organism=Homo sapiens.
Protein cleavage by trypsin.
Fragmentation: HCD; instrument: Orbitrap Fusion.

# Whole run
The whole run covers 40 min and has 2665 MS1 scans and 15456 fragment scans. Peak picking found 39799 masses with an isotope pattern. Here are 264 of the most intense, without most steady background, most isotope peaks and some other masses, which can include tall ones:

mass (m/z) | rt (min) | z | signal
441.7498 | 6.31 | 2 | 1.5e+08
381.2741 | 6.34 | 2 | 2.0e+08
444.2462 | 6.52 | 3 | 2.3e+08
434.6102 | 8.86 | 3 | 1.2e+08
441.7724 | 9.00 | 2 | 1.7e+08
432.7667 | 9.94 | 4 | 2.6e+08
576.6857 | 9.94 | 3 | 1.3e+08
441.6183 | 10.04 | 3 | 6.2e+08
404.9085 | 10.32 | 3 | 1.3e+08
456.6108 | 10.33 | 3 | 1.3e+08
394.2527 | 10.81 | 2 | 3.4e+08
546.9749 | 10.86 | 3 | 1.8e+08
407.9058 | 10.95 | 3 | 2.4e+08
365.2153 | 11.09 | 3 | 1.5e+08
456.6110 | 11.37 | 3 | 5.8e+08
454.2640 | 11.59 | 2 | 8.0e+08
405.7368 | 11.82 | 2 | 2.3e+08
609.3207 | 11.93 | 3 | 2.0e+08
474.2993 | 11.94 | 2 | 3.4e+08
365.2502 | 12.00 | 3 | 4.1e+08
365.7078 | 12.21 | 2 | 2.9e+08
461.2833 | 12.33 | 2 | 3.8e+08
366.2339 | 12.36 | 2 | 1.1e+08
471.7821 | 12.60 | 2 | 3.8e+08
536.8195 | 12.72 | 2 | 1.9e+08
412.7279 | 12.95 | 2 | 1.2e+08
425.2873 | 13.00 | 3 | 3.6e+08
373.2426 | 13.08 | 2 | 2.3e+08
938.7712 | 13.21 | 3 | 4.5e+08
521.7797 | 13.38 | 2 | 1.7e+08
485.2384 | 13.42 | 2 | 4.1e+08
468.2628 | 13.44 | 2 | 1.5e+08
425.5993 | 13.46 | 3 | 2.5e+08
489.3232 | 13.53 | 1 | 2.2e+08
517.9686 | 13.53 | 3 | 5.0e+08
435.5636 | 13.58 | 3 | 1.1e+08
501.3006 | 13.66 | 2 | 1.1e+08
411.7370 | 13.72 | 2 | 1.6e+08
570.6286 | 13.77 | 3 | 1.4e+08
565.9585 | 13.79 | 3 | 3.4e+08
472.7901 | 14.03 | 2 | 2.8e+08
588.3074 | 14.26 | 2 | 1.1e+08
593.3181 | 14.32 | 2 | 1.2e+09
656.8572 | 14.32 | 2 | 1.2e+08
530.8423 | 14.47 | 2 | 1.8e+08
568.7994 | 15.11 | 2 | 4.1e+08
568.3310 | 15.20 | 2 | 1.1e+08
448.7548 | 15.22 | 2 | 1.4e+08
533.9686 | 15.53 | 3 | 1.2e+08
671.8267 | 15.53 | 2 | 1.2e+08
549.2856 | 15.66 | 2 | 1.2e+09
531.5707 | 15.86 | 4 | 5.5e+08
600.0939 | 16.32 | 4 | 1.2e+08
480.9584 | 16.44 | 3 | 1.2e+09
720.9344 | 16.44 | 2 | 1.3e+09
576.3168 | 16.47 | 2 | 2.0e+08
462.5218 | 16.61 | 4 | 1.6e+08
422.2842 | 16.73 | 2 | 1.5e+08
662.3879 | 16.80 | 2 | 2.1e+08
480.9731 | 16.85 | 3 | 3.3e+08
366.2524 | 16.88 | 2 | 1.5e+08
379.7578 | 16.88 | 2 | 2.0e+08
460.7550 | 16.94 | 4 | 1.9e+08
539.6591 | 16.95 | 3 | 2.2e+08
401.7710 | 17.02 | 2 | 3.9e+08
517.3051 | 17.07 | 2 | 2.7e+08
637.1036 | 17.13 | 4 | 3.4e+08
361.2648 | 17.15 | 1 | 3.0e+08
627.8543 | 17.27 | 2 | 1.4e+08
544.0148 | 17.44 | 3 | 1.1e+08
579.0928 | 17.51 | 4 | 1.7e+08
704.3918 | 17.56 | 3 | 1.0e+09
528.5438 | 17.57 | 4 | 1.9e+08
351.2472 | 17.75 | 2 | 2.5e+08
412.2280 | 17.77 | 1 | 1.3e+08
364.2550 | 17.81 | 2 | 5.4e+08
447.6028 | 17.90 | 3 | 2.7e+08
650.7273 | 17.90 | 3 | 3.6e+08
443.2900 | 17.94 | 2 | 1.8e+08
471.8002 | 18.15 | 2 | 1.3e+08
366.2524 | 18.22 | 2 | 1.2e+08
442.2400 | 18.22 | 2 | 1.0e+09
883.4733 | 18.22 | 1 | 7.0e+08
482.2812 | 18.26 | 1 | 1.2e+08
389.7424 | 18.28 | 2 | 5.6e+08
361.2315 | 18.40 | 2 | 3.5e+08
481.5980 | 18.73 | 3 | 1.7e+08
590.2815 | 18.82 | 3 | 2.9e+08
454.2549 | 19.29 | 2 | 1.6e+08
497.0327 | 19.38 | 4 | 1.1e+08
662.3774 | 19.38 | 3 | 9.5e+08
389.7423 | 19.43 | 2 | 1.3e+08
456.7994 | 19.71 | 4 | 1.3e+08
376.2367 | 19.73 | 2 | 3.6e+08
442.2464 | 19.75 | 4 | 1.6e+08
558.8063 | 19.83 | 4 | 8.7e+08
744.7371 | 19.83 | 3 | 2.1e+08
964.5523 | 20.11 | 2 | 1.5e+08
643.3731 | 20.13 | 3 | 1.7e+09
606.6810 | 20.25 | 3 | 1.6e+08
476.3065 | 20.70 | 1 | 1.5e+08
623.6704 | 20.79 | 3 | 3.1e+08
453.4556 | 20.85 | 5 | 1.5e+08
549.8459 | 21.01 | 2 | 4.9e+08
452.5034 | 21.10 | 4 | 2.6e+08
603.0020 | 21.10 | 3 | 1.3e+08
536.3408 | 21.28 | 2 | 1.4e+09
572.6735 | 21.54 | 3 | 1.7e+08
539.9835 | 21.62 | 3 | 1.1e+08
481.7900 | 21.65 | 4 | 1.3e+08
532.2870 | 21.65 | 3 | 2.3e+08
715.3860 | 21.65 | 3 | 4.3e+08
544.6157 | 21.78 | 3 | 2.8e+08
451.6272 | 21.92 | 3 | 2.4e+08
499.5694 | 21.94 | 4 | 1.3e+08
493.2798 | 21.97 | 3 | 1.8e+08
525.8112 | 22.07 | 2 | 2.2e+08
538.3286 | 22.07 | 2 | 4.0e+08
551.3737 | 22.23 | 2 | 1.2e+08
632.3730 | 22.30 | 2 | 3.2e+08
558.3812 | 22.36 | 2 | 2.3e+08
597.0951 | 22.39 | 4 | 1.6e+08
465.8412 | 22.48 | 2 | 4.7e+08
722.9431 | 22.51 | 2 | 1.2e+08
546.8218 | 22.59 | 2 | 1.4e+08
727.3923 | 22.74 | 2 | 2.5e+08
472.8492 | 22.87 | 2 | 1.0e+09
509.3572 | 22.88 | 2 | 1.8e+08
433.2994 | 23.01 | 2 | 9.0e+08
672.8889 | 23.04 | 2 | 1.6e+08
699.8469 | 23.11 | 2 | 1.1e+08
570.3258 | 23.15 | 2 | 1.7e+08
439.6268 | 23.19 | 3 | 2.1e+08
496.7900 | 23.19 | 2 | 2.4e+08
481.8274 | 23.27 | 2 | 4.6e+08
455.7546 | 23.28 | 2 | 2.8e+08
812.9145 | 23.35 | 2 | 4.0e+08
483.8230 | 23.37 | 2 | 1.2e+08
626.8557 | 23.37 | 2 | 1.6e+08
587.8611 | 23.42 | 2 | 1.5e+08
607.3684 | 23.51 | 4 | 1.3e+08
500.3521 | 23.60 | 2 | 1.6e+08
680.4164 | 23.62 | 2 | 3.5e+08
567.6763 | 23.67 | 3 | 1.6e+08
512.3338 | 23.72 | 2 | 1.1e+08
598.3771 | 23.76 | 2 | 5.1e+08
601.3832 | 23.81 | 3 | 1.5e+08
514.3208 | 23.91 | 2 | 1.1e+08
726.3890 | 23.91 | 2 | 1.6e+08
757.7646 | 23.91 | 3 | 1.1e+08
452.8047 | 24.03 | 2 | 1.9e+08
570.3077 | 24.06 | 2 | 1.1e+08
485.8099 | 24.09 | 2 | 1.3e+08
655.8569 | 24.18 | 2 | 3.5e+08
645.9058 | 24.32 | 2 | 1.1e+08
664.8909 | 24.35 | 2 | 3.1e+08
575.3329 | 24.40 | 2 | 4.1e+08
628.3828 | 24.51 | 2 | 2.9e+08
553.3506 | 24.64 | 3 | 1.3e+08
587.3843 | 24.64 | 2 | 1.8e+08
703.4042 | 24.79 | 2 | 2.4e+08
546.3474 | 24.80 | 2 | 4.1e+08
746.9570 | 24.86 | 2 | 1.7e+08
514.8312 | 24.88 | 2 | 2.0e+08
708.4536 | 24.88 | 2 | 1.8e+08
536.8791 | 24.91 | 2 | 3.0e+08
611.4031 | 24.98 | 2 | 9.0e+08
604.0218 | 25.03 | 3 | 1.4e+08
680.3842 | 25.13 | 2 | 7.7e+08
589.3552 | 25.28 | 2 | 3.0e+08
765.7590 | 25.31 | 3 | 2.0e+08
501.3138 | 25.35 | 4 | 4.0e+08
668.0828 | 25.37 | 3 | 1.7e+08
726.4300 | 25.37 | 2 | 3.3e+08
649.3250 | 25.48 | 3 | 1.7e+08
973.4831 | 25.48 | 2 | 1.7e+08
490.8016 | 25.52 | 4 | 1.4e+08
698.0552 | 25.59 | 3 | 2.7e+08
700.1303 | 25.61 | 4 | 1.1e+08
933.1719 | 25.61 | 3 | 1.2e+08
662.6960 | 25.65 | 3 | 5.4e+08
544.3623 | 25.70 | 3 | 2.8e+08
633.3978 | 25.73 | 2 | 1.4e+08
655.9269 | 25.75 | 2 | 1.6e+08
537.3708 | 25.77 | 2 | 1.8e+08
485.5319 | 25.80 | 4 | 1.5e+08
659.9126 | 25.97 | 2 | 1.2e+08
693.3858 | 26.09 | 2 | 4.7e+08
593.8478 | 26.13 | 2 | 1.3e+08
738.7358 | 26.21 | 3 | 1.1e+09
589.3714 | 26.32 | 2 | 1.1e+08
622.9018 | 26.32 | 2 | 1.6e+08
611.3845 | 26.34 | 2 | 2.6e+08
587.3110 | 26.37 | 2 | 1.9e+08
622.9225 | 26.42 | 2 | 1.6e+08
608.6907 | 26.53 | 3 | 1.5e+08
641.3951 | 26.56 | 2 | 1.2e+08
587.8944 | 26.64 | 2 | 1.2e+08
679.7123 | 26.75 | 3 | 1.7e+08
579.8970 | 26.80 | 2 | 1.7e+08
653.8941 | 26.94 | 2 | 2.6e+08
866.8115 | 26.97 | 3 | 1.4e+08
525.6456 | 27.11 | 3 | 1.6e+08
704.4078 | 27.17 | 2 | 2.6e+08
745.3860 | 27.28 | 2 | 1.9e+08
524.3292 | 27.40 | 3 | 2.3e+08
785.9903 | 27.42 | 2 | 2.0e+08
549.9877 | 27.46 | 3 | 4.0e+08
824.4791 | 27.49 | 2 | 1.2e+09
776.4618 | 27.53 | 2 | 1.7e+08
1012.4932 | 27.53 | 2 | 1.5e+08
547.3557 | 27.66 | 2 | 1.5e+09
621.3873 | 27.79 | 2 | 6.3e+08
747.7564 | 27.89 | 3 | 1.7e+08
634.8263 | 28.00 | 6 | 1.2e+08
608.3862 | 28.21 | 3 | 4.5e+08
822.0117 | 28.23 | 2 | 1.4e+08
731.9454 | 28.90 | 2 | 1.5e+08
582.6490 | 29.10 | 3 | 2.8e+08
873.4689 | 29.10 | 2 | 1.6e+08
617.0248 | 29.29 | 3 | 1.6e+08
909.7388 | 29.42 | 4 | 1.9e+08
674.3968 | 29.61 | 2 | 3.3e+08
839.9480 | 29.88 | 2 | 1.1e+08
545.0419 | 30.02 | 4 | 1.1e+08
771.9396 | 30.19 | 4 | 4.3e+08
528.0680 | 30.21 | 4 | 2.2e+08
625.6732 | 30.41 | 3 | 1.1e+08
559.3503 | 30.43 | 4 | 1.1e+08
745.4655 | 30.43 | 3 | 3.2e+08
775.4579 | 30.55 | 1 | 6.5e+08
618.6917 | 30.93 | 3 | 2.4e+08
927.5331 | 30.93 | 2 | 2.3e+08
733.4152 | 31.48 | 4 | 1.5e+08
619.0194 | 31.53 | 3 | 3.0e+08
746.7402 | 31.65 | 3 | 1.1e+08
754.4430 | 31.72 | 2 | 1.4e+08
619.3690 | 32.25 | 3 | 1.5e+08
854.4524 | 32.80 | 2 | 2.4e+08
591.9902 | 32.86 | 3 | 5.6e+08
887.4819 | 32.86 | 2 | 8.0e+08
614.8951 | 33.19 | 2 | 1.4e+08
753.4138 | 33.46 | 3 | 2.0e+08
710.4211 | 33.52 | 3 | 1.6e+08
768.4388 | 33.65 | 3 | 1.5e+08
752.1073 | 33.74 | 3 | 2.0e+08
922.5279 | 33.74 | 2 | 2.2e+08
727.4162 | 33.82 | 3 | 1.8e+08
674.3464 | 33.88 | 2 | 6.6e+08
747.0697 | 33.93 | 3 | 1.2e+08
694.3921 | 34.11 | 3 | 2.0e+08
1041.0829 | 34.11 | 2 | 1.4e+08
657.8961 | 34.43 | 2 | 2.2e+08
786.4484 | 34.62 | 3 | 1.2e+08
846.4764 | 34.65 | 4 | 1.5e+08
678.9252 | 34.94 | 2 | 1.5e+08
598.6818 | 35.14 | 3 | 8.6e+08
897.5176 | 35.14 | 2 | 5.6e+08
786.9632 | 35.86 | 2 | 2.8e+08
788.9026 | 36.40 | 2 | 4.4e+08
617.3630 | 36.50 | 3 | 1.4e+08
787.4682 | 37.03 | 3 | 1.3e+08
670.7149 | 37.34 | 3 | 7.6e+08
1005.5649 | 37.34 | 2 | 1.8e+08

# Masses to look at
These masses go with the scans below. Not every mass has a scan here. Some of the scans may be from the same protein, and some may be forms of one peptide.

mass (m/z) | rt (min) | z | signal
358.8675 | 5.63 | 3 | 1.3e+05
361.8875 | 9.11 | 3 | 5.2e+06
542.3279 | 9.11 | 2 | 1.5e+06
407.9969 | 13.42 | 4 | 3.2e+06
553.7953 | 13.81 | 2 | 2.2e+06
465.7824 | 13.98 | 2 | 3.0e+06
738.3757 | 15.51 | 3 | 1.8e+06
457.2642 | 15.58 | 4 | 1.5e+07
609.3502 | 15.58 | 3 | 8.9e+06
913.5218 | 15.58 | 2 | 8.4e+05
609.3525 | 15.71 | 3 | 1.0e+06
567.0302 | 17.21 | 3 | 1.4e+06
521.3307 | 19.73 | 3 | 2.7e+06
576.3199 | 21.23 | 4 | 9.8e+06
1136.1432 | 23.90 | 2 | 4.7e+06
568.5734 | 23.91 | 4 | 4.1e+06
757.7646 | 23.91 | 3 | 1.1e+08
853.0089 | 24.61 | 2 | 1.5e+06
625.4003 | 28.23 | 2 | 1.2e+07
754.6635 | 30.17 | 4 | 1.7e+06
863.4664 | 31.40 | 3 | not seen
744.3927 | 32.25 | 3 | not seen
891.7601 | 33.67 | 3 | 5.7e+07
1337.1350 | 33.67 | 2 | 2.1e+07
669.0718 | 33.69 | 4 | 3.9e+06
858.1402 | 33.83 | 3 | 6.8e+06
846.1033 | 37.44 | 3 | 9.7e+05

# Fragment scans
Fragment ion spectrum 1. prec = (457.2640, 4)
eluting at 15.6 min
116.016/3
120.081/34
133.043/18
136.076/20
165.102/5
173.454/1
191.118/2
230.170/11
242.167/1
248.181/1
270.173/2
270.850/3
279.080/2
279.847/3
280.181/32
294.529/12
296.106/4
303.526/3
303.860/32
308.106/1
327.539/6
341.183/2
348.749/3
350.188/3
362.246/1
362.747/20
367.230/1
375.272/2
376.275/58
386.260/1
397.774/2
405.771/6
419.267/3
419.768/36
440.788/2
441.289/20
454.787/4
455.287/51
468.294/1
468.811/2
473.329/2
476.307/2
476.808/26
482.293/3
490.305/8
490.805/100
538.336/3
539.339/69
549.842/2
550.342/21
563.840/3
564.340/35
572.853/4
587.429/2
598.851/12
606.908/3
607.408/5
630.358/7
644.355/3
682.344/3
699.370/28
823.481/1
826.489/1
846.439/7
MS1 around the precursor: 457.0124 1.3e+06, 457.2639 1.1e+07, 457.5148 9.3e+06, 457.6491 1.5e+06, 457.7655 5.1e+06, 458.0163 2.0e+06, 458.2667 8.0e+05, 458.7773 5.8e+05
Identified fragments: 490.805 b5++; 539.339 y2; 376.275 y1; 455.287 b4++; 419.768 b3++; 564.340 b6++; 120.081 Imm-F; 303.860 b4+++; 280.181 b3+++; 699.370 y3; 136.076 Imm-Y; 362.747 b2++; 133.043 Imm-C(cam); 230.170 tag ion; 846.439 y4; 327.539 b5+++; 644.355 b7++; 682.344 y3-NH3; 350.188 y3++; 482.293 b5-NH3++; 587.429 b1; 270.173 y2++; 308.106 internal-FC(+57.02); 242.167 b2+++
Candidate: (+229.16)-K(+229.16)HNAAFC(+57.02)YK(+229.16) (confidence 99%)

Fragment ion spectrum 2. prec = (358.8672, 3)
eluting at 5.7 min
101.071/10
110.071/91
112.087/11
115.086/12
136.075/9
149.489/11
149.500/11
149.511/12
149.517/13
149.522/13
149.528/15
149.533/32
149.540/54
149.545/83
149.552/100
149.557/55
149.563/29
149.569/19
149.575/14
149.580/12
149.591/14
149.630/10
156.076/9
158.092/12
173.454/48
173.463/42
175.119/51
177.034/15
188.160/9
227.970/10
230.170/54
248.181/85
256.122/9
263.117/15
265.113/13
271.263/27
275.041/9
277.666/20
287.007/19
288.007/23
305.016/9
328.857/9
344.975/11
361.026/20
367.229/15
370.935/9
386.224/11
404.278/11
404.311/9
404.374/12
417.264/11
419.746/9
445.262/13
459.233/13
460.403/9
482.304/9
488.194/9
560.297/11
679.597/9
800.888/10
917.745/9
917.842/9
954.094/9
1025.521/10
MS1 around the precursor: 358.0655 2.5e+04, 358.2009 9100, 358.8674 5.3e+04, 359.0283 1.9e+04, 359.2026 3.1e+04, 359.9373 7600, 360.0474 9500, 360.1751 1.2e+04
Identified fragments: none
Candidate: unidentified

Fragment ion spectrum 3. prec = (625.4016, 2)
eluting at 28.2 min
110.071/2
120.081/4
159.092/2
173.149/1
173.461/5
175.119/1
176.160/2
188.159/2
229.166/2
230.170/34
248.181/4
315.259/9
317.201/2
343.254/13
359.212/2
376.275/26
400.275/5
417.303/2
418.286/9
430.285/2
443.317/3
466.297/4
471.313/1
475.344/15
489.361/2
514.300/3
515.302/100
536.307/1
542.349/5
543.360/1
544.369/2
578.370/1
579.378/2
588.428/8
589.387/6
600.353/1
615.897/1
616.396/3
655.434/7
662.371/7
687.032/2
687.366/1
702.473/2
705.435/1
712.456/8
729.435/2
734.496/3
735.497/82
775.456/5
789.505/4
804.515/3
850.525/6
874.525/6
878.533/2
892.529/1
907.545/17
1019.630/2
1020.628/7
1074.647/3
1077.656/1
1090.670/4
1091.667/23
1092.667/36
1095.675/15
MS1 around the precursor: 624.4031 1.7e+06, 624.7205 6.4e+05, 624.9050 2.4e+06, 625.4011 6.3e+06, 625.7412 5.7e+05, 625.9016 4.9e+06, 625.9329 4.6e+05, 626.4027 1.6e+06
Identified fragments: 515.302 b3; 735.497 y4; 230.170 tag ion; 376.275 y1; 907.545 y6; 475.344 y2; 343.254 b1; 315.259 a1; 588.428 y3; 662.371 b4; 874.525 b6; 850.525 y5; 400.275 b2; 775.456 b5; 120.081 Imm-F; 616.396 precursor-H2O++
Candidate: (+229.16)-IGN(+0.98)FIVK(+229.16) (confidence 99%)

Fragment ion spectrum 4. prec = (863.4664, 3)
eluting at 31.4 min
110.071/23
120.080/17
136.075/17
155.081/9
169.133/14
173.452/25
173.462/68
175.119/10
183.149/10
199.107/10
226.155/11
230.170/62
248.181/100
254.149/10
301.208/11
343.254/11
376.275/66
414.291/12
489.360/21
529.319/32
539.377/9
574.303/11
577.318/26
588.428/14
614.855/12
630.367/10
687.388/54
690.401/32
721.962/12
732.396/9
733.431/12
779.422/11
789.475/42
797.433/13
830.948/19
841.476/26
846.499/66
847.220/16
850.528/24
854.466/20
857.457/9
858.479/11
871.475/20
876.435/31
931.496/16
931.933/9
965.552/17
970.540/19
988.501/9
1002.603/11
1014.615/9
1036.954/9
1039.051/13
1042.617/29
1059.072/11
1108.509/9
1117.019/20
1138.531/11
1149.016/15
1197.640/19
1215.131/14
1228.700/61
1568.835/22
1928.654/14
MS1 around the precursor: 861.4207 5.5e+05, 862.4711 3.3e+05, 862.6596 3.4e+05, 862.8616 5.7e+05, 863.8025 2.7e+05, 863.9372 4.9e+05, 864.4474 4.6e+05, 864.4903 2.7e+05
Identified fragments: 376.275 y1; 230.170 tag ion; 1228.700 y9; 687.388 b4; 489.360 y2; 871.475 b6; 970.540 b7; 614.855 y9++; 733.431 y4; 1002.603 y7; 574.303 b3; 857.457 precursor-H2O+++
Candidate: (+229.16)-EQSLPSVM(+15.99)GSVPEGVLEDIK(+229.16) (confidence 99%)

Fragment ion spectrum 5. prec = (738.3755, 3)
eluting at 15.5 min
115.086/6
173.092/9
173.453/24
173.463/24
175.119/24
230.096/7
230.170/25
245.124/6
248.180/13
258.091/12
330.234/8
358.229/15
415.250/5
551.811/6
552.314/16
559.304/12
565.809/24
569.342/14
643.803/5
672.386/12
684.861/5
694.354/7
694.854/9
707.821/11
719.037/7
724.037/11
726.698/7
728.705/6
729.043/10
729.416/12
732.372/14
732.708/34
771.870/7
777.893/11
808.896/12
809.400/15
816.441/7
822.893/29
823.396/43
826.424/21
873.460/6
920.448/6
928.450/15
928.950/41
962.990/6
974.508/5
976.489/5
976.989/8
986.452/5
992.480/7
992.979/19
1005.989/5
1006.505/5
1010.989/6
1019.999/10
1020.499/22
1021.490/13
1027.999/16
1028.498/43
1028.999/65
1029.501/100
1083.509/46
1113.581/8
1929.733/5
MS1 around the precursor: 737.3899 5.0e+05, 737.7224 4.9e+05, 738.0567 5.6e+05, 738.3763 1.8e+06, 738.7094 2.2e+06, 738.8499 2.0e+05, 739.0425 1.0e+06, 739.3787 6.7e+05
Identified fragments: 1083.509 y9; 823.396 b14++ isotope; 732.708 precursor-NH3+++; 822.893 b14++; 230.170 tag ion; 565.809 b10++; 175.119 y1; 1020.499 b18++ isotope; 826.424 y7; 552.314 y5-NH3; 809.400 y7-NH3; 928.450 y18++; 358.229 b1; 732.372 precursor-H2O+++; 569.342 y5; 729.416 b6; 559.304 b4; 672.386 b5; 1019.999 b18++; 694.854 b12++ isotope; 1113.581 b10-NH3; 976.989 b17++ isotope; 330.234 a1; 694.354 b12++; 816.441 b7; 245.124 y2-NH3; 873.460 b8; 1010.989 b18-H2O++; 976.489 b17++; 974.508 b9; 986.452 y8; 415.250 b2
Candidate: (+229.16)-QGGSIGSGTRPC(+57.02)PC(+57.02)PPLSR (confidence 99%)

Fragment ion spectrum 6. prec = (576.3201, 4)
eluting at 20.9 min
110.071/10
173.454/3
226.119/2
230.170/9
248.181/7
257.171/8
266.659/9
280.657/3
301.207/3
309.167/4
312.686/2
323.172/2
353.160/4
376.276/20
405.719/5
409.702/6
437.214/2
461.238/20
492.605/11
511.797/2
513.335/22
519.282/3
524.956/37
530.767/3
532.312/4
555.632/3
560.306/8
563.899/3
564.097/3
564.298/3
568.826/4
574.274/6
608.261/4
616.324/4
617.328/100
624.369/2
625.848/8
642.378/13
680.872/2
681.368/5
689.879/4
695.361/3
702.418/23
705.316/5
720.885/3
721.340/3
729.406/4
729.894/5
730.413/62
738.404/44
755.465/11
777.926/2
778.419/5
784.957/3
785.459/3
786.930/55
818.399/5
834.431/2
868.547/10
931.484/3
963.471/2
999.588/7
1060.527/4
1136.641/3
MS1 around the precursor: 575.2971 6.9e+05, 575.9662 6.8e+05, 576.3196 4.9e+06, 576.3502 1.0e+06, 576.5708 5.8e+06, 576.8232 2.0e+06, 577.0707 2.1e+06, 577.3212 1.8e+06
Identified fragments: 617.328 b4; 730.413 b5; 786.930 y11++; 738.404 y10++; 524.956 y11+++; 702.418 a5; 513.335 y2; 376.276 y1; 461.238 b2; 642.378 y3; 492.605 y10+++; 755.465 y4; 868.547 y5; 110.071 Imm-H; 230.170 tag ion; 560.306 b3; 257.171 y2++; 625.848 y8++; 999.588 y6; 574.274 internal-PPQNH; 681.368 y9-NH3++; 729.894 y10-NH3++; 705.316 internal-PPQNHM; 778.419 y11-NH3++; 568.826 y7++; 532.312 a3; 689.879 y9++; 608.261 internal-PQNHM; 721.340 internal-PQNHML; 301.207 b1; 1136.641 y7; 323.172 internal-PPQ; 226.119 internal-PQ; 624.369 y3-H2O; 312.686 y3-H2O++; 680.872 y9-H2O++; 437.214 internal-PPQN; 777.926 y11-H2O++
Candidate: (+229.16)-AC(+57.02)VGLPPQNHMLLEHK(+229.16) (confidence 99%)

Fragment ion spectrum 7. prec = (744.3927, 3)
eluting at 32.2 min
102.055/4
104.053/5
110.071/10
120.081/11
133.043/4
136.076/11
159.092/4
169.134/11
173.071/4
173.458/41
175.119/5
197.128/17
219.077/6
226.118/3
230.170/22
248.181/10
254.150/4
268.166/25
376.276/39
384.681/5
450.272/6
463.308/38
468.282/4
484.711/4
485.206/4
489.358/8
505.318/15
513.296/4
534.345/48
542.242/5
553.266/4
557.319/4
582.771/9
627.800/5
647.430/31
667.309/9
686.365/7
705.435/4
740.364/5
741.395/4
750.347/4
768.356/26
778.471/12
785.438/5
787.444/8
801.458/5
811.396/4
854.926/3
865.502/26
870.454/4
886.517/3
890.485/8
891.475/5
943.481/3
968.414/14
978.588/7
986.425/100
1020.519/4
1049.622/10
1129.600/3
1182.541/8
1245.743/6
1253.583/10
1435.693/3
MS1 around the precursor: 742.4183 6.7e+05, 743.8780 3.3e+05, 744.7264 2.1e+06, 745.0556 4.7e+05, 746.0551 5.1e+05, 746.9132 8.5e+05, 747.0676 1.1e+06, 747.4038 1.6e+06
Identified fragments: 986.425 b5; 534.345 y3; 376.276 y1; 463.308 y2; 647.430 y4; 865.502 y6; 768.356 b4; 268.166 internal-PVA; 230.170 tag ion; 197.128 internal-PV; 968.414 b5-H2O; 778.471 y5; 136.076 Imm-Y; 169.134 internal-PV-CO; 1253.583 b8; 1049.622 y8; 667.309 b3; 1182.541 b7; 978.588 y7; 1245.743 y10; 104.053 Imm-M; 740.364 a4; 553.266 b2; 468.282 internal-PVAIS; 133.043 Imm-C(cam); 750.347 b4-H2O; 159.092 Imm-W; 1435.693 b10-H2O
Candidate: (+229.16)-YC(+57.02)NTW(+31.99)PVAISMLASK(+229.16) (confidence 90%)

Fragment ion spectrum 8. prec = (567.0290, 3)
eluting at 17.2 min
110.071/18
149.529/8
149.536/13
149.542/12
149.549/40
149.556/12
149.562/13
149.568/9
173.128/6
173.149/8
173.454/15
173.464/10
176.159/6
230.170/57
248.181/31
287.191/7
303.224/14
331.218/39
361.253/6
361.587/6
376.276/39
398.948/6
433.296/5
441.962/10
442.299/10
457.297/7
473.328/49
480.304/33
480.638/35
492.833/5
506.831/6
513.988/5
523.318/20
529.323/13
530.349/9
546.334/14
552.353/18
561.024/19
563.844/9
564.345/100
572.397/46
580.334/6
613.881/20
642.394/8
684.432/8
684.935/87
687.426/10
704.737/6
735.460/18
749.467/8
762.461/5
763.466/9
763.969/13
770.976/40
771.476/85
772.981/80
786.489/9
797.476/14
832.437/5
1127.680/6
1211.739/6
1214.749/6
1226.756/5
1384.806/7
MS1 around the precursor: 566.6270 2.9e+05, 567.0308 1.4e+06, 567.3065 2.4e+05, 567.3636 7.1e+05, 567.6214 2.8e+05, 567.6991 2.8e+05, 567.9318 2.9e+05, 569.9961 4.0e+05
Identified fragments: 564.345 b6++; 684.935 y8++; 230.170 tag ion; 473.328 y2; 572.397 y3; 376.276 y1; 331.218 b1; 613.881 b7++; 561.024 precursor-H2O+++; 303.224 a1; 797.476 internal-PQK(+229.16)VD; 687.426 y4; 786.489 y5; 457.297 b4++; 506.831 b5++; 1127.680 b6; 1226.756 b7
Candidate: (+229.16)-TPQK(+229.16)VDVPK(+229.16) (confidence 99%)

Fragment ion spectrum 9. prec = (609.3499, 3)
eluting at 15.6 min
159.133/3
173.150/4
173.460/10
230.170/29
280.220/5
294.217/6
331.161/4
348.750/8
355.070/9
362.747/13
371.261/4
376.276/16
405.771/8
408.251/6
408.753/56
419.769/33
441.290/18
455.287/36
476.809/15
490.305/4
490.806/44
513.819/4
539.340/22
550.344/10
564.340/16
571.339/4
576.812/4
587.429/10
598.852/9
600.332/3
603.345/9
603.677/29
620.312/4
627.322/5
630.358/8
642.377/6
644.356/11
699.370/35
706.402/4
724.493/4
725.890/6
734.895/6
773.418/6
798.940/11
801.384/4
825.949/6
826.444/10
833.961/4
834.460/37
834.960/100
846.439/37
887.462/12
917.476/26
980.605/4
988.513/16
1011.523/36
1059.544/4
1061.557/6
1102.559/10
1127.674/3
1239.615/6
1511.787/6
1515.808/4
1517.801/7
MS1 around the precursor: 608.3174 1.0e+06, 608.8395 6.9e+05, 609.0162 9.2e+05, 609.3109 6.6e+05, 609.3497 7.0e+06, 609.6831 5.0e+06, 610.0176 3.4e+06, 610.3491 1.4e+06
Same neutral mass as scan 1, at another charge and at about the same time. The peaks in common include scan 1's b4++, b5++, b6++, b7++, y1, y2, y3 and y4.
Identified fragments: 490.806 b5++; 846.439 y4; 455.287 b4++; 699.370 y3; 419.769 b3++; 230.170 tag ion; 603.677 precursor-NH3+++; 917.476 y5; 539.340 y2; 564.340 b6++; 376.276 y1; 988.513 y6; 362.747 b2++; 644.356 b7++; 587.429 b1; 1102.559 y7; 603.345 precursor-H2O+++; 1239.615 y8; 294.217 b1++; 725.890 b8++; 980.605 b5; 620.312 y8++; 724.493 b2; 1127.674 b6
Candidate: (+229.16)-K(+229.16)HNAAFC(+57.02)YK(+229.16) (confidence 99%)

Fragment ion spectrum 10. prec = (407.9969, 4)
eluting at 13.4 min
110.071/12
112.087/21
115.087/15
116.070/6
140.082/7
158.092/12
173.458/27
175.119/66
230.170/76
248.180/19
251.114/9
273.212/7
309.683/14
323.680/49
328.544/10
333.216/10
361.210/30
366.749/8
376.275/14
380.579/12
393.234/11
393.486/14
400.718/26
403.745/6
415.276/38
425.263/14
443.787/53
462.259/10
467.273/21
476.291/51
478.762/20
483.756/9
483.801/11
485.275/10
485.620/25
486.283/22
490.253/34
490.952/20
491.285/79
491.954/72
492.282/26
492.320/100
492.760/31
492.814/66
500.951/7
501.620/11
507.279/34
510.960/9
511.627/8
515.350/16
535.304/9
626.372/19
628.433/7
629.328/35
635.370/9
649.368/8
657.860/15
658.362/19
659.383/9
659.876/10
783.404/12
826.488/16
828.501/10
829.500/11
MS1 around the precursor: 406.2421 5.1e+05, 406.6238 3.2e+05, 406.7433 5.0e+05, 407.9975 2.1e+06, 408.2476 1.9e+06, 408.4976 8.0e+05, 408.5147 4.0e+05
Identified fragments: 230.170 tag ion; 175.119 y1; 443.787 y6++; 323.680 b3++; 415.276 y5++; 629.328 b3-NH3; 490.253 b2; 492.760 b7++; 361.210 b1; 400.718 b5++; 485.620 b9+++; 112.087 Imm-R-NH3; 626.372 y9-NH3++; 515.350 y2-NH3; 783.404 b5-NH3; 380.579 y8+++; 158.092 y1-NH3; 483.801 y7-NH3++; 462.259 a2; 328.544 y7+++; 333.216 a1; 483.756 b7-H2O++; 366.749 y4++; 628.433 y3-NH3; 403.745 precursor-NH3++++
Candidate: (+229.16)-MERPGPSLK(+229.16)R (confidence 99%)

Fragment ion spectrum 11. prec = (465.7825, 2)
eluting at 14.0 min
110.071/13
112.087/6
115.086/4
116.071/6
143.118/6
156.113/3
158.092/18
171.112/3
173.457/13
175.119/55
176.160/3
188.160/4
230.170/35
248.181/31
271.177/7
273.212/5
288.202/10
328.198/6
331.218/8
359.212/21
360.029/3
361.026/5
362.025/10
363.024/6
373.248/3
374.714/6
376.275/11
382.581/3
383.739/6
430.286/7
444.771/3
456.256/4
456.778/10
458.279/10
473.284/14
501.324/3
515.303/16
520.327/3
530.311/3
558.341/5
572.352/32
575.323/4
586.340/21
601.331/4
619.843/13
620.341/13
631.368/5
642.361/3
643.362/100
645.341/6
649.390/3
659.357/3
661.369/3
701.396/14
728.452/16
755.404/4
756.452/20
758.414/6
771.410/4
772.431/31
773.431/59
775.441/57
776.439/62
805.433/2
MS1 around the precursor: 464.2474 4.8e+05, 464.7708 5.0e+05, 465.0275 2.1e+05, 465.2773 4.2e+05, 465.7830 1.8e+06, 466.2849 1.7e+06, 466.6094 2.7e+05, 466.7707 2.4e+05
Identified fragments: 643.362 b5; 175.119 y1; 230.170 tag ion; 572.352 y6; 359.212 b1; 586.340 b4; 756.452 b6; 158.092 y1-NH3; 515.303 b3; 728.452 a6; 473.284 y5; 456.778 precursor-H2O++; 458.279 b2; 288.202 y2; 331.218 a1; 430.286 a2; 271.177 y2-NH3; 328.198 y3-NH3; 112.087 Imm-R-NH3; 143.118 internal-GI-CO; 558.341 a4; 456.256 y5-NH3; 171.112 internal-GI
Candidate: (+229.16)-EVGAGIR (confidence 99%)

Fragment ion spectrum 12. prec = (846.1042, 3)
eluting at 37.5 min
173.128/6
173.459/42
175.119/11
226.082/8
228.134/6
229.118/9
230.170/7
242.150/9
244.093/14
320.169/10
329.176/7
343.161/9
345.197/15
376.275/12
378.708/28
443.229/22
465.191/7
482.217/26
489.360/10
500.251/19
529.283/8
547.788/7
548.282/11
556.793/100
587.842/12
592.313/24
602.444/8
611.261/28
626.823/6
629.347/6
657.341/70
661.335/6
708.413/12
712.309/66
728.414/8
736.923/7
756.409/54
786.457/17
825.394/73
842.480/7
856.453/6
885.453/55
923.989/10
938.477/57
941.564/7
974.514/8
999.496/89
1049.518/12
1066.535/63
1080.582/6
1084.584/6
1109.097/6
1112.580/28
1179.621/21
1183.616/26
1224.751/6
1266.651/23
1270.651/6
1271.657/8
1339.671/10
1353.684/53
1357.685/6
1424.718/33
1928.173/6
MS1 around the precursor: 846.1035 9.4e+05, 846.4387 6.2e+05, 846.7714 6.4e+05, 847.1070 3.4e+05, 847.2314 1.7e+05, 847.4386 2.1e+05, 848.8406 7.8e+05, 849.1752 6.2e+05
Identified fragments: 999.496 b7; 825.394 y6; 657.341 b4; 712.309 y5; 1066.535 y8; 938.477 y7; 885.453 b6; 756.409 b5; 1353.684 y11; 1424.718 y12; 1112.580 b8; 611.261 y4; 1183.616 b9; 482.217 y3; 1266.651 y10; 1179.621 y9; 345.197 b1; 244.093 internal-EN; 1049.518 y8-NH3; 175.119 y1; 1339.671 b11-H2O; 343.161 internal-VEN; 242.150 internal-LQ; 229.118 internal-VE; 529.283 b3; 728.414 a5; 226.082 internal-EN-H2O; 1271.657 b10 isotope; 230.170 tag ion; 465.191 y3-NH3; 1270.651 b10; 1084.584 a8; 1357.685 b11; 629.347 a4; 228.134 internal-QV
Candidate: (+229.16)-DPSQVENLASSLQLITEC(+57.02)FR (confidence 99%)

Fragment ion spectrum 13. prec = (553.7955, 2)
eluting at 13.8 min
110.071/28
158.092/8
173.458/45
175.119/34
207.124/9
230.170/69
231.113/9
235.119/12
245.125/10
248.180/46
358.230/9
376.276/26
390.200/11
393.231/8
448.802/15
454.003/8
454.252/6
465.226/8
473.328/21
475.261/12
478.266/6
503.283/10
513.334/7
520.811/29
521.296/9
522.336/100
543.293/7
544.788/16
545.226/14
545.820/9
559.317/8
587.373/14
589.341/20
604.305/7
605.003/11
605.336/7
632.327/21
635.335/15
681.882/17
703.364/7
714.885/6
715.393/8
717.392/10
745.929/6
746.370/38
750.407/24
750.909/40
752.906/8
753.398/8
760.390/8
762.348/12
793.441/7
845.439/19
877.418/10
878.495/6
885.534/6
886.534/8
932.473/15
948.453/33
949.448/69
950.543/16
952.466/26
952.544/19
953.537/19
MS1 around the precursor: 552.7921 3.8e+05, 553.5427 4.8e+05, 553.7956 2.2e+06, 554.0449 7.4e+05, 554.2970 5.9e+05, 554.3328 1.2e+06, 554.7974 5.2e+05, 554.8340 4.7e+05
Identified fragments: 230.170 tag ion; 746.370 b4; 175.119 y1; 632.327 b3; 845.439 b5; 544.788 precursor-H2O++; 932.473 b6; 475.261 y4; 390.200 b1; 503.283 b2; 717.392 y6; 245.125 y2-NH3; 158.092 y1-NH3; 604.305 y5
Candidate: (+229.16)-C(+57.02)IENVSR (confidence 99%)

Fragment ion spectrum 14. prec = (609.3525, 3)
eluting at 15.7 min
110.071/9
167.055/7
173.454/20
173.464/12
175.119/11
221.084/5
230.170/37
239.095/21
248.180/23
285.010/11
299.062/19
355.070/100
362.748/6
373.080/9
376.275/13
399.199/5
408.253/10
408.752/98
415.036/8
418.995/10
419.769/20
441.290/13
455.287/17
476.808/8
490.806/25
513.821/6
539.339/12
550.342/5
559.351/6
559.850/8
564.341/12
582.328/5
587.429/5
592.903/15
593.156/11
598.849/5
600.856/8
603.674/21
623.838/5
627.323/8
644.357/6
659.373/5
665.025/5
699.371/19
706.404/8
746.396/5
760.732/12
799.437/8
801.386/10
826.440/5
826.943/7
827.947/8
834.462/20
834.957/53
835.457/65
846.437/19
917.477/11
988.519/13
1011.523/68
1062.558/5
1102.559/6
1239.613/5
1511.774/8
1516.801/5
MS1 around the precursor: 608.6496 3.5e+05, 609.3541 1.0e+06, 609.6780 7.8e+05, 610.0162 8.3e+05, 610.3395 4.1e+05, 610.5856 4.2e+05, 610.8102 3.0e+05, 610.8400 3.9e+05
Same precursor as scan 9 and at about the same time. Shared peaks include scan 9's y1, y2, y3, y4, y5, y6, y7 and y8.
Identified fragments: 230.170 tag ion; 490.806 b5++; 603.674 precursor-NH3+++; 419.769 b3++; 846.437 y4; 699.371 y3; 455.287 b4++; 988.519 y6; 376.275 y1; 564.341 b6++; 539.339 y2; 917.477 y5; 110.071 Imm-H; 644.357 b7++; 1102.559 y7; 362.748 b2++; 587.429 b1; 1239.613 y8
Candidate: (+229.16)-K(+229.16)HNAAFC(+57.02)YK(+229.16) (confidence 99%)

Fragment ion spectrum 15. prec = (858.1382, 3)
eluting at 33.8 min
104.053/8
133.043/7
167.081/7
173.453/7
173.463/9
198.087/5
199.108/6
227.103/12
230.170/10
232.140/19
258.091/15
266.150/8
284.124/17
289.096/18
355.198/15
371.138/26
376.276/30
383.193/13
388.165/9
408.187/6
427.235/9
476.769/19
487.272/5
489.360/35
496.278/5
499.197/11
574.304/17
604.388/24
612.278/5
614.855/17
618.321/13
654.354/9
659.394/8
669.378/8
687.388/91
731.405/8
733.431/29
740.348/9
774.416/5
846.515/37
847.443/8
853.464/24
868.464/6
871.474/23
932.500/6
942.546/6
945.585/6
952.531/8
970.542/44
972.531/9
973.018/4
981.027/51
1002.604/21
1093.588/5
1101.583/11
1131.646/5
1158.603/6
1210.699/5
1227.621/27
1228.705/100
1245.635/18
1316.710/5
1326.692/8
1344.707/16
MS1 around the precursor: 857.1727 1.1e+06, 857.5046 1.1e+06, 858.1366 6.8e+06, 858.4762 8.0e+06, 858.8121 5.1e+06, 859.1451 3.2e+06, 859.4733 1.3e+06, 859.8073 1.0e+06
Relative to scan 4, this peptide measures about 15.98 Da lighter. Recurring here: scan 4's b6, b7, y1, y2, y4, y7, y9 and y9++.
Identified fragments: 1228.705 y9; 687.388 b4; 970.542 b7; 846.515 y5; 489.360 y2; 376.276 y1; 733.431 y4; 1227.621 b10-H2O; 853.464 b6-H2O; 604.388 y3; 871.474 b6; 1002.604 y7; 1245.635 b10; 574.304 b3; 614.855 y9++; 284.124 internal-PEG; 1344.707 b11; 383.193 internal-VPEG; 227.103 internal-PE; 1101.583 b8; 230.170 tag ion; 952.531 b7-H2O; 104.053 Imm-M; 669.378 b4-H2O; 1326.692 b11-H2O; 659.394 a4; 199.108 internal-PE-CO; 1158.603 b9; 945.585 y6; 942.546 a7; 487.272 b2; 1131.646 y8; 1316.710 a11; 496.278 internal-PEGVL; 1210.699 y9-H2O
Candidate: (+229.16)-EQSLPSVMGSVPEGVLEDIK(+229.16) (confidence 99%)

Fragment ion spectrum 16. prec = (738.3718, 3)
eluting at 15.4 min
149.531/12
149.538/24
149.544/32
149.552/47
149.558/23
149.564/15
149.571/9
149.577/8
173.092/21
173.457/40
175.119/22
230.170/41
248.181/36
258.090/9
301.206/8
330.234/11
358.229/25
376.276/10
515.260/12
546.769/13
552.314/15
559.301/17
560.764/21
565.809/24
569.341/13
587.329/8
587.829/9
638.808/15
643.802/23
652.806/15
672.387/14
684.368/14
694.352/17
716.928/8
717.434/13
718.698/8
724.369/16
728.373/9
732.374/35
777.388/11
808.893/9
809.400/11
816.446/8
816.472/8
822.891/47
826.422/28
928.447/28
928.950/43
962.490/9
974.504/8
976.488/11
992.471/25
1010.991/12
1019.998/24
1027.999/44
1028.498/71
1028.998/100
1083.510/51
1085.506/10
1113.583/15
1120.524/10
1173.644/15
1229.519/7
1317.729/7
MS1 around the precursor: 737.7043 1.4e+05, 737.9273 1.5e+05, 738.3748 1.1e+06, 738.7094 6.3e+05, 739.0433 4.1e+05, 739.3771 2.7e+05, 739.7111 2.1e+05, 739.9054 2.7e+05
The same precursor as scan 5 and at about the same time. Shared peaks include scan 5's b14++, b17++, b18++, y1, y5, y7, y9 and y18++.
Identified fragments: 1083.510 y9; 822.891 b14++; 928.950 y18++ isotope; 230.170 tag ion; 732.374 precursor-H2O+++; 826.422 y7; 928.447 y18++; 358.229 b1; 565.809 b10++; 1019.998 b18++; 175.119 y1; 559.301 b4; 694.352 b12++; 1113.583 b10-NH3; 552.314 y5-NH3; 672.387 b5; 569.341 y5; 1010.991 b18-H2O++; 809.400 y7-NH3; 330.234 a1; 976.488 b17++; 974.504 b9; 816.446 b7
Candidate: (+229.16)-QGGSIGSGTRPC(+57.02)PC(+57.02)PPLSR (confidence 90%)

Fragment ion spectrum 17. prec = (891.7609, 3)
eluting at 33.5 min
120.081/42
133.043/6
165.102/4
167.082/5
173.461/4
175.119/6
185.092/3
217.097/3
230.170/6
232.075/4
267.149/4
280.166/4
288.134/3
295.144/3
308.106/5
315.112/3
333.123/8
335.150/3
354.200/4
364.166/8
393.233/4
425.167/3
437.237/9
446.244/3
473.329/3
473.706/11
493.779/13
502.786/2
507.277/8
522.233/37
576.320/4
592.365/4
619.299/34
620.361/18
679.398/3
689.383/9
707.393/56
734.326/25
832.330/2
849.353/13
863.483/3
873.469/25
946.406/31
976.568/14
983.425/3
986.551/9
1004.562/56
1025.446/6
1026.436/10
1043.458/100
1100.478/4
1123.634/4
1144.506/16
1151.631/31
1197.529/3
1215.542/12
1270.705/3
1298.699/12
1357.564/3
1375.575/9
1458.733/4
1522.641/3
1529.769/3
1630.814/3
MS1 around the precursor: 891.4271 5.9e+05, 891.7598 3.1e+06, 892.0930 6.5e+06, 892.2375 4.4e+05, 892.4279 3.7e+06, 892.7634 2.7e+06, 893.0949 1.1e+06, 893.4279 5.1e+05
Identified fragments: 1043.458 y9; 1004.562 b7; 707.393 b4; 120.081 Imm-F; 522.233 y9++; 619.299 y5; 1151.631 b8; 946.406 y8; 873.469 b6-H2O; 734.326 y6; 620.361 b3; 1144.506 y10; 976.568 a7; 849.353 y7; 1298.699 b9; 1215.542 y11; 473.706 y8++; 1026.436 y9-NH3; 1375.575 y12; 986.551 b7-H2O; 689.383 b4-H2O; 507.277 b2; 333.123 internal-C(+57.02)AT; 133.043 Imm-C(cam); 1025.446 y9-H2O; 175.119 y1; 230.170 tag ion; 167.082 internal-SP-H2O; 308.106 internal-FC(+57.02); 267.149 internal-FF-CO; 232.075 internal-C(+57.02)A; 1123.634 a8; 592.365 a3; 393.233 b1; 1458.733 b10; 295.144 internal-FF; 1522.641 y13; 315.112 internal-C(+57.02)AT-H2O; 1197.529 y11-H2O; 185.092 internal-SP; 335.150 y2; 679.398 a4; 1357.564 y12-H2O; 1630.814 b12; 425.167 internal-PPDD; 1529.769 b11; 1270.705 a9; 832.330 y7-NH3
Candidate: (+229.16)-YNLSPSIFFC(+57.02)ATPPDDGNLC(+57.02)R (confidence 99%)

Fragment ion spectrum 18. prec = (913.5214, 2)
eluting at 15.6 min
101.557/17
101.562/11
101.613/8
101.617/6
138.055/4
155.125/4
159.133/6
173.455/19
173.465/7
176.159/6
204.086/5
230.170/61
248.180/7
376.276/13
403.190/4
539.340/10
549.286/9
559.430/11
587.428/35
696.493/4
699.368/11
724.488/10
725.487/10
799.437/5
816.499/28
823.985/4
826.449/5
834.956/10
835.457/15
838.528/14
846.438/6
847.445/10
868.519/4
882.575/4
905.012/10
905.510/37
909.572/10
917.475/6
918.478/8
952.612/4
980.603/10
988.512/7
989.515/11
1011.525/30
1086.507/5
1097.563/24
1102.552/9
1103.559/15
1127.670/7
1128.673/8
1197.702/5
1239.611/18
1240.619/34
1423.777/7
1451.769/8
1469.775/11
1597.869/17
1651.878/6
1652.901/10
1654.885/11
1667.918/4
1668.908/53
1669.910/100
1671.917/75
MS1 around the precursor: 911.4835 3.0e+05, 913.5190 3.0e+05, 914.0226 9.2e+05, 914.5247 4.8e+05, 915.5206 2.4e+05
Same neutral mass as scan 9, at another charge and at about the same time. The peaks in common include that scan's y1, y2, y3, y4, y5, y6, y7 and y8.
Identified fragments: 230.170 tag ion; 587.428 b1; 1239.611 y8; 838.528 b3; 376.276 y1; 559.430 a1; 699.368 y3; 980.603 b5; 909.572 b4; 539.340 y2; 905.012 precursor-NH3++; 724.488 b2; 1102.552 y7; 1128.673 b6 isotope; 1127.670 b6; 988.512 y6; 917.475 y5; 846.438 y4; 952.612 a5; 696.493 a2
Candidate: (+229.16)-K(+229.16)HNAAFC(+57.02)YK(+229.16) (confidence 99%)

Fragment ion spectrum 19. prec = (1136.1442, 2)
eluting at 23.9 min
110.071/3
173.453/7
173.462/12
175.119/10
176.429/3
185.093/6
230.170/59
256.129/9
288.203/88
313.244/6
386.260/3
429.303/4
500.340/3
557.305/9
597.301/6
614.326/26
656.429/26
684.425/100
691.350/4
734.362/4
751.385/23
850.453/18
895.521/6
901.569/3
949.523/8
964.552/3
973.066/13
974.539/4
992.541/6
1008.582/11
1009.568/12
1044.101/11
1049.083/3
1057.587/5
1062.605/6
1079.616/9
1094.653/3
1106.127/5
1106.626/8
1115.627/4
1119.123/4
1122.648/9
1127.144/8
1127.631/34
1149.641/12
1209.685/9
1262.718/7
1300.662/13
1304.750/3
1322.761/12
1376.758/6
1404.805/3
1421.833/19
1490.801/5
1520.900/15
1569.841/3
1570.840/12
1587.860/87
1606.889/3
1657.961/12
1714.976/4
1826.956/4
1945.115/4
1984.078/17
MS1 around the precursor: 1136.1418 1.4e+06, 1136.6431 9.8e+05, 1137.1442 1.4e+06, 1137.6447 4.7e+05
Identified fragments: 684.425 b5; 288.203 y2; 1587.860 y15; 230.170 tag ion; 1127.631 precursor-NH3++; 614.326 y6; 656.429 a5; 751.385 y7; 1421.833 b12; 850.453 y8; 1984.078 b18; 1520.900 b13; 973.066 y16++; 1009.568 b8; 1322.761 b11; 1570.840 y15-NH3; 1149.641 y11; 1657.961 b14; 1008.582 y17++; 1044.101 y18++; 175.119 y1; 256.129 b3; 1122.648 b9; 1209.685 b10; 557.305 y5; 1079.616 y19++; 1127.144 precursor-H2O++; 949.523 y9; 1262.718 y12; 1376.758 y13; 185.093 b2; 597.301 y6-NH3; 1062.605 y10; 992.541 b18++; 895.521 b7; 1490.801 y14; 734.362 y7-NH3; 1714.976 b15; 429.303 internal-AK(+229.16); 1945.115 y16; 500.340 internal-AAK(+229.16); 110.071 Imm-H; 1304.750 b11-H2O; 1094.653 a9; 1569.841 y15-H2O; 964.552 y16-NH3++; 1404.805 b12-NH3; 1049.083 b19++
Candidate: (+42.01)-AAAAK(+229.16)PNNLSLVVHGPGDLR (confidence 99%)

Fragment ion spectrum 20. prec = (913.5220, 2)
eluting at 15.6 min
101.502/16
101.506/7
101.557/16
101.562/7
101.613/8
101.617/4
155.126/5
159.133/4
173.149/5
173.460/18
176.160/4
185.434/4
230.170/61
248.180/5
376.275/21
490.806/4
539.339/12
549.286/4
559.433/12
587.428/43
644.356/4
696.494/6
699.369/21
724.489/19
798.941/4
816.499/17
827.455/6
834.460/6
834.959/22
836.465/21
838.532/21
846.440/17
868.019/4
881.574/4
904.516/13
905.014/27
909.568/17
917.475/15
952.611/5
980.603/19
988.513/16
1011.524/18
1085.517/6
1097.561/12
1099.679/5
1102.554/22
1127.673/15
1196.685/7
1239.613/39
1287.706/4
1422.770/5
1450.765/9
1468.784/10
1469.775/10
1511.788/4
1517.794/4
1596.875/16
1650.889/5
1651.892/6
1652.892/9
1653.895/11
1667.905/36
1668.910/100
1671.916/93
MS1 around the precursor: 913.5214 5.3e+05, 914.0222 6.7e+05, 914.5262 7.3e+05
The same precursor as scan 18 and at about the same time. Recurring here: that scan's y1, y2, y3, y4, y5, y6, y7 and y8.
Identified fragments: 230.170 tag ion; 587.428 b1; 1239.613 y8; 905.014 precursor-NH3++; 1102.554 y7; 376.275 y1; 838.532 b3; 699.369 y3; 980.603 b5; 724.489 b2; 846.440 y4; 909.568 b4; 988.513 y6; 917.475 y5; 1127.673 b6; 904.516 precursor-H2O++; 559.433 a1; 539.339 y2; 1450.765 b8; 696.494 a2; 1099.679 a6; 952.611 a5; 1422.770 a8; 644.356 b7++; 490.806 b5++; 881.574 a4; 1287.706 b7
Candidate: (+229.16)-K(+229.16)HNAAFC(+57.02)YK(+229.16) (confidence 99%)

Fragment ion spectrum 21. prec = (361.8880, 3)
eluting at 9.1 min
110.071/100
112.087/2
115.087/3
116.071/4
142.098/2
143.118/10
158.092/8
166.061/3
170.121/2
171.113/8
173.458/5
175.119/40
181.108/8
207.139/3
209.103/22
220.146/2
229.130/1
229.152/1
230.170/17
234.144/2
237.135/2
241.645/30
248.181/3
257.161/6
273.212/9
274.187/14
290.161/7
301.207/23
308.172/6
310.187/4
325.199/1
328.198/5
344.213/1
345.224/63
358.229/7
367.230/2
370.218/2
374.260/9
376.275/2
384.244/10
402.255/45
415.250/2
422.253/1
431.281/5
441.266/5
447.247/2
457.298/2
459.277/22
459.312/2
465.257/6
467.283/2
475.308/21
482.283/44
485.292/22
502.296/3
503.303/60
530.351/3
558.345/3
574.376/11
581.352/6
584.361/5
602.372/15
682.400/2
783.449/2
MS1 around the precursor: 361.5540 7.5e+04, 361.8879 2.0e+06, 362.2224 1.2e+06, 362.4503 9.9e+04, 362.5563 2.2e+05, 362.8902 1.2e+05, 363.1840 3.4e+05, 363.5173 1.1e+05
Identified fragments: 110.071 Imm-H; 345.224 y3; 503.303 b3; 402.255 b2; 482.283 y4; 175.119 y1; 241.645 y4++; 301.207 b1; 485.292 b3-H2O; 209.103 internal-HA; 475.308 a3; 230.170 tag ion; 602.372 b4; 274.187 y2; 574.376 a4; 143.118 internal-AV-CO; 384.244 b2-H2O; 374.260 a2; 273.212 a1; 158.092 y1-NH3; 171.113 internal-AV; 181.108 internal-HA-CO; 308.172 internal-VHA; 465.257 y4-NH3; 581.352 y5; 257.161 y2-NH3; 584.361 b4-H2O; 328.198 y3-NH3; 783.449 y7; 112.087 Imm-R-NH3; 237.135 internal-VH; 682.400 y6; 370.218 b5++
Candidate: (+229.16)-ATTVHAVR (confidence 99%)

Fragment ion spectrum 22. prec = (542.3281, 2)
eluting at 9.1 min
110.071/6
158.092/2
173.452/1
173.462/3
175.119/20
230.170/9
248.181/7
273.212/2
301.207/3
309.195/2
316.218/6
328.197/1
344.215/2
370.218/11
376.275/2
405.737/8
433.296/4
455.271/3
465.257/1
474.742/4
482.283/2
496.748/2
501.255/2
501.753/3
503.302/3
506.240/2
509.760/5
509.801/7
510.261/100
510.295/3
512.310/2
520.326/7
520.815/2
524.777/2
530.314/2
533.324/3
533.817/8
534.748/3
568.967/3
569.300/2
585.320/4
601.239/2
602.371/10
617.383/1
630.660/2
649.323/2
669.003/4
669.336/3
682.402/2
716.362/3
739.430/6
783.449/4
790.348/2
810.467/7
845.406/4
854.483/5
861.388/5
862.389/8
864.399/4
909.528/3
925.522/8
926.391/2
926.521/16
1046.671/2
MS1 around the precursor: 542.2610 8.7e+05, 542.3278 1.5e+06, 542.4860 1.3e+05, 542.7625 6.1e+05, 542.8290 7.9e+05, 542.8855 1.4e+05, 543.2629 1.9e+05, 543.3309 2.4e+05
Same neutral mass as scan 21, in a different charge state and at about the same time. Recurring here: that scan's b1, b3, b4, b5++, y1, y4, y6 and y7.
Identified fragments: 175.119 y1; 370.218 b5++; 602.371 b4; 230.170 tag ion; 405.737 b6++; 533.817 precursor-NH3++; 810.467 b6; 110.071 Imm-H; 739.430 b5; 783.449 y7; 909.528 b7; 301.207 b1; 503.302 b3; 455.271 b7++; 533.324 precursor-H2O++; 273.212 a1; 158.092 y1-NH3; 482.283 y4; 682.402 y6; 328.197 y3-NH3; 465.257 y4-NH3
Candidate: (+229.16)-ATTVHAVR (confidence 99%)

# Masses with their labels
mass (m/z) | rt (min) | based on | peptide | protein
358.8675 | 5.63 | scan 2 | not assigned | -
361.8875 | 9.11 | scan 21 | (+229.16)-ATTVHAVR | PNPLA6 (or a close relative)
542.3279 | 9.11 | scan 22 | (+229.16)-ATTVHAVR | PNPLA6 (or a close relative)
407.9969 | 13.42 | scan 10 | (+229.16)-MERPGPSLK(+229.16)R | ISYNA1
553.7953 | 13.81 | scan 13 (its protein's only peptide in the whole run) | (+229.16)-C(+57.02)IENVSR | RCHY1 (rests on one peptide)
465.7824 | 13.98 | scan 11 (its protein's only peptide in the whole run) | (+229.16)-EVGAGIR | AKR1E2 (rests on one peptide)
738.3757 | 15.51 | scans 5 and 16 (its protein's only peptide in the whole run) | (+229.16)-QGGSIGSGTRPC(+57.02)PC(+57.02)PPLSR | CCDC188 (rests on one peptide)
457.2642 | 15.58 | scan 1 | (+229.16)-K(+229.16)HNAAFC(+57.02)YK(+229.16) | SORD
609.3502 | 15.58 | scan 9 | (+229.16)-K(+229.16)HNAAFC(+57.02)YK(+229.16) | SORD
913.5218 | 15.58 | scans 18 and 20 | (+229.16)-K(+229.16)HNAAFC(+57.02)YK(+229.16) | SORD
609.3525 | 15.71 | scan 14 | (+229.16)-K(+229.16)HNAAFC(+57.02)YK(+229.16) | SORD
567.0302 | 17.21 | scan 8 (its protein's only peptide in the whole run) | (+229.16)-TPQK(+229.16)VDVPK(+229.16) | NEK9 (rests on one peptide)
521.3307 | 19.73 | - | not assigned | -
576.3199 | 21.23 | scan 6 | (+229.16)-AC(+57.02)VGLPPQNHMLLEHK(+229.16) | ISYNA1
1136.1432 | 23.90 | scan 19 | (+42.01)-AAAAK(+229.16)PNNLSLVVHGPGDLR | SORD
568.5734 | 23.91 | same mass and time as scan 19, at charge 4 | (+42.01)-AAAAK(+229.16)PNNLSLVVHGPGDLR | SORD
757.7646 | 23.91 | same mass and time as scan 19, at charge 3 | (+42.01)-AAAAK(+229.16)PNNLSLVVHGPGDLR | SORD
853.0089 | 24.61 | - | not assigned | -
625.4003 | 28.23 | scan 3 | (+229.16)-IGN(+0.98)FIVK(+229.16) | SORD
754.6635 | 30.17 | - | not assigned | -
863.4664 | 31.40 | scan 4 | (+229.16)-EQSLPSVM(+15.99)GSVPEGVLEDIK(+229.16) | ACTR10
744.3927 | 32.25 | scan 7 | (+229.16)-YC(+57.02)NTW(+31.99)PVAISMLASK(+229.16) | SORD
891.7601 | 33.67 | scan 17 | (+229.16)-YNLSPSIFFC(+57.02)ATPPDDGNLC(+57.02)R | SORD
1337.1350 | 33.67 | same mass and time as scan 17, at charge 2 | (+229.16)-YNLSPSIFFC(+57.02)ATPPDDGNLC(+57.02)R | SORD
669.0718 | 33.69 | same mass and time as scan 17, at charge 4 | (+229.16)-YNLSPSIFFC(+57.02)ATPPDDGNLC(+57.02)R | SORD
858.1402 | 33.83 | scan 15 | (+229.16)-EQSLPSVMGSVPEGVLEDIK(+229.16) | ACTR10
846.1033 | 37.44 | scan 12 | (+229.16)-DPSQVENLASSLQLITEC(+57.02)FR | ATXN10

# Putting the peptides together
- Scans 1, 3, 7, 9, 14, 17, 18, 19 and 20: 5 peptides of Sorbitol dehydrogenase (SORD, Q00796). These scans cover residues 2-21, 57-63, 111-131, 134-142 and 300-314 of its 357 residues.
- Scans 6 and 10: 2 peptides of Inositol-3-phosphate synthase 1 (ISYNA1, Q9NPH2). These scans cover residues 492-517 of its 558 residues.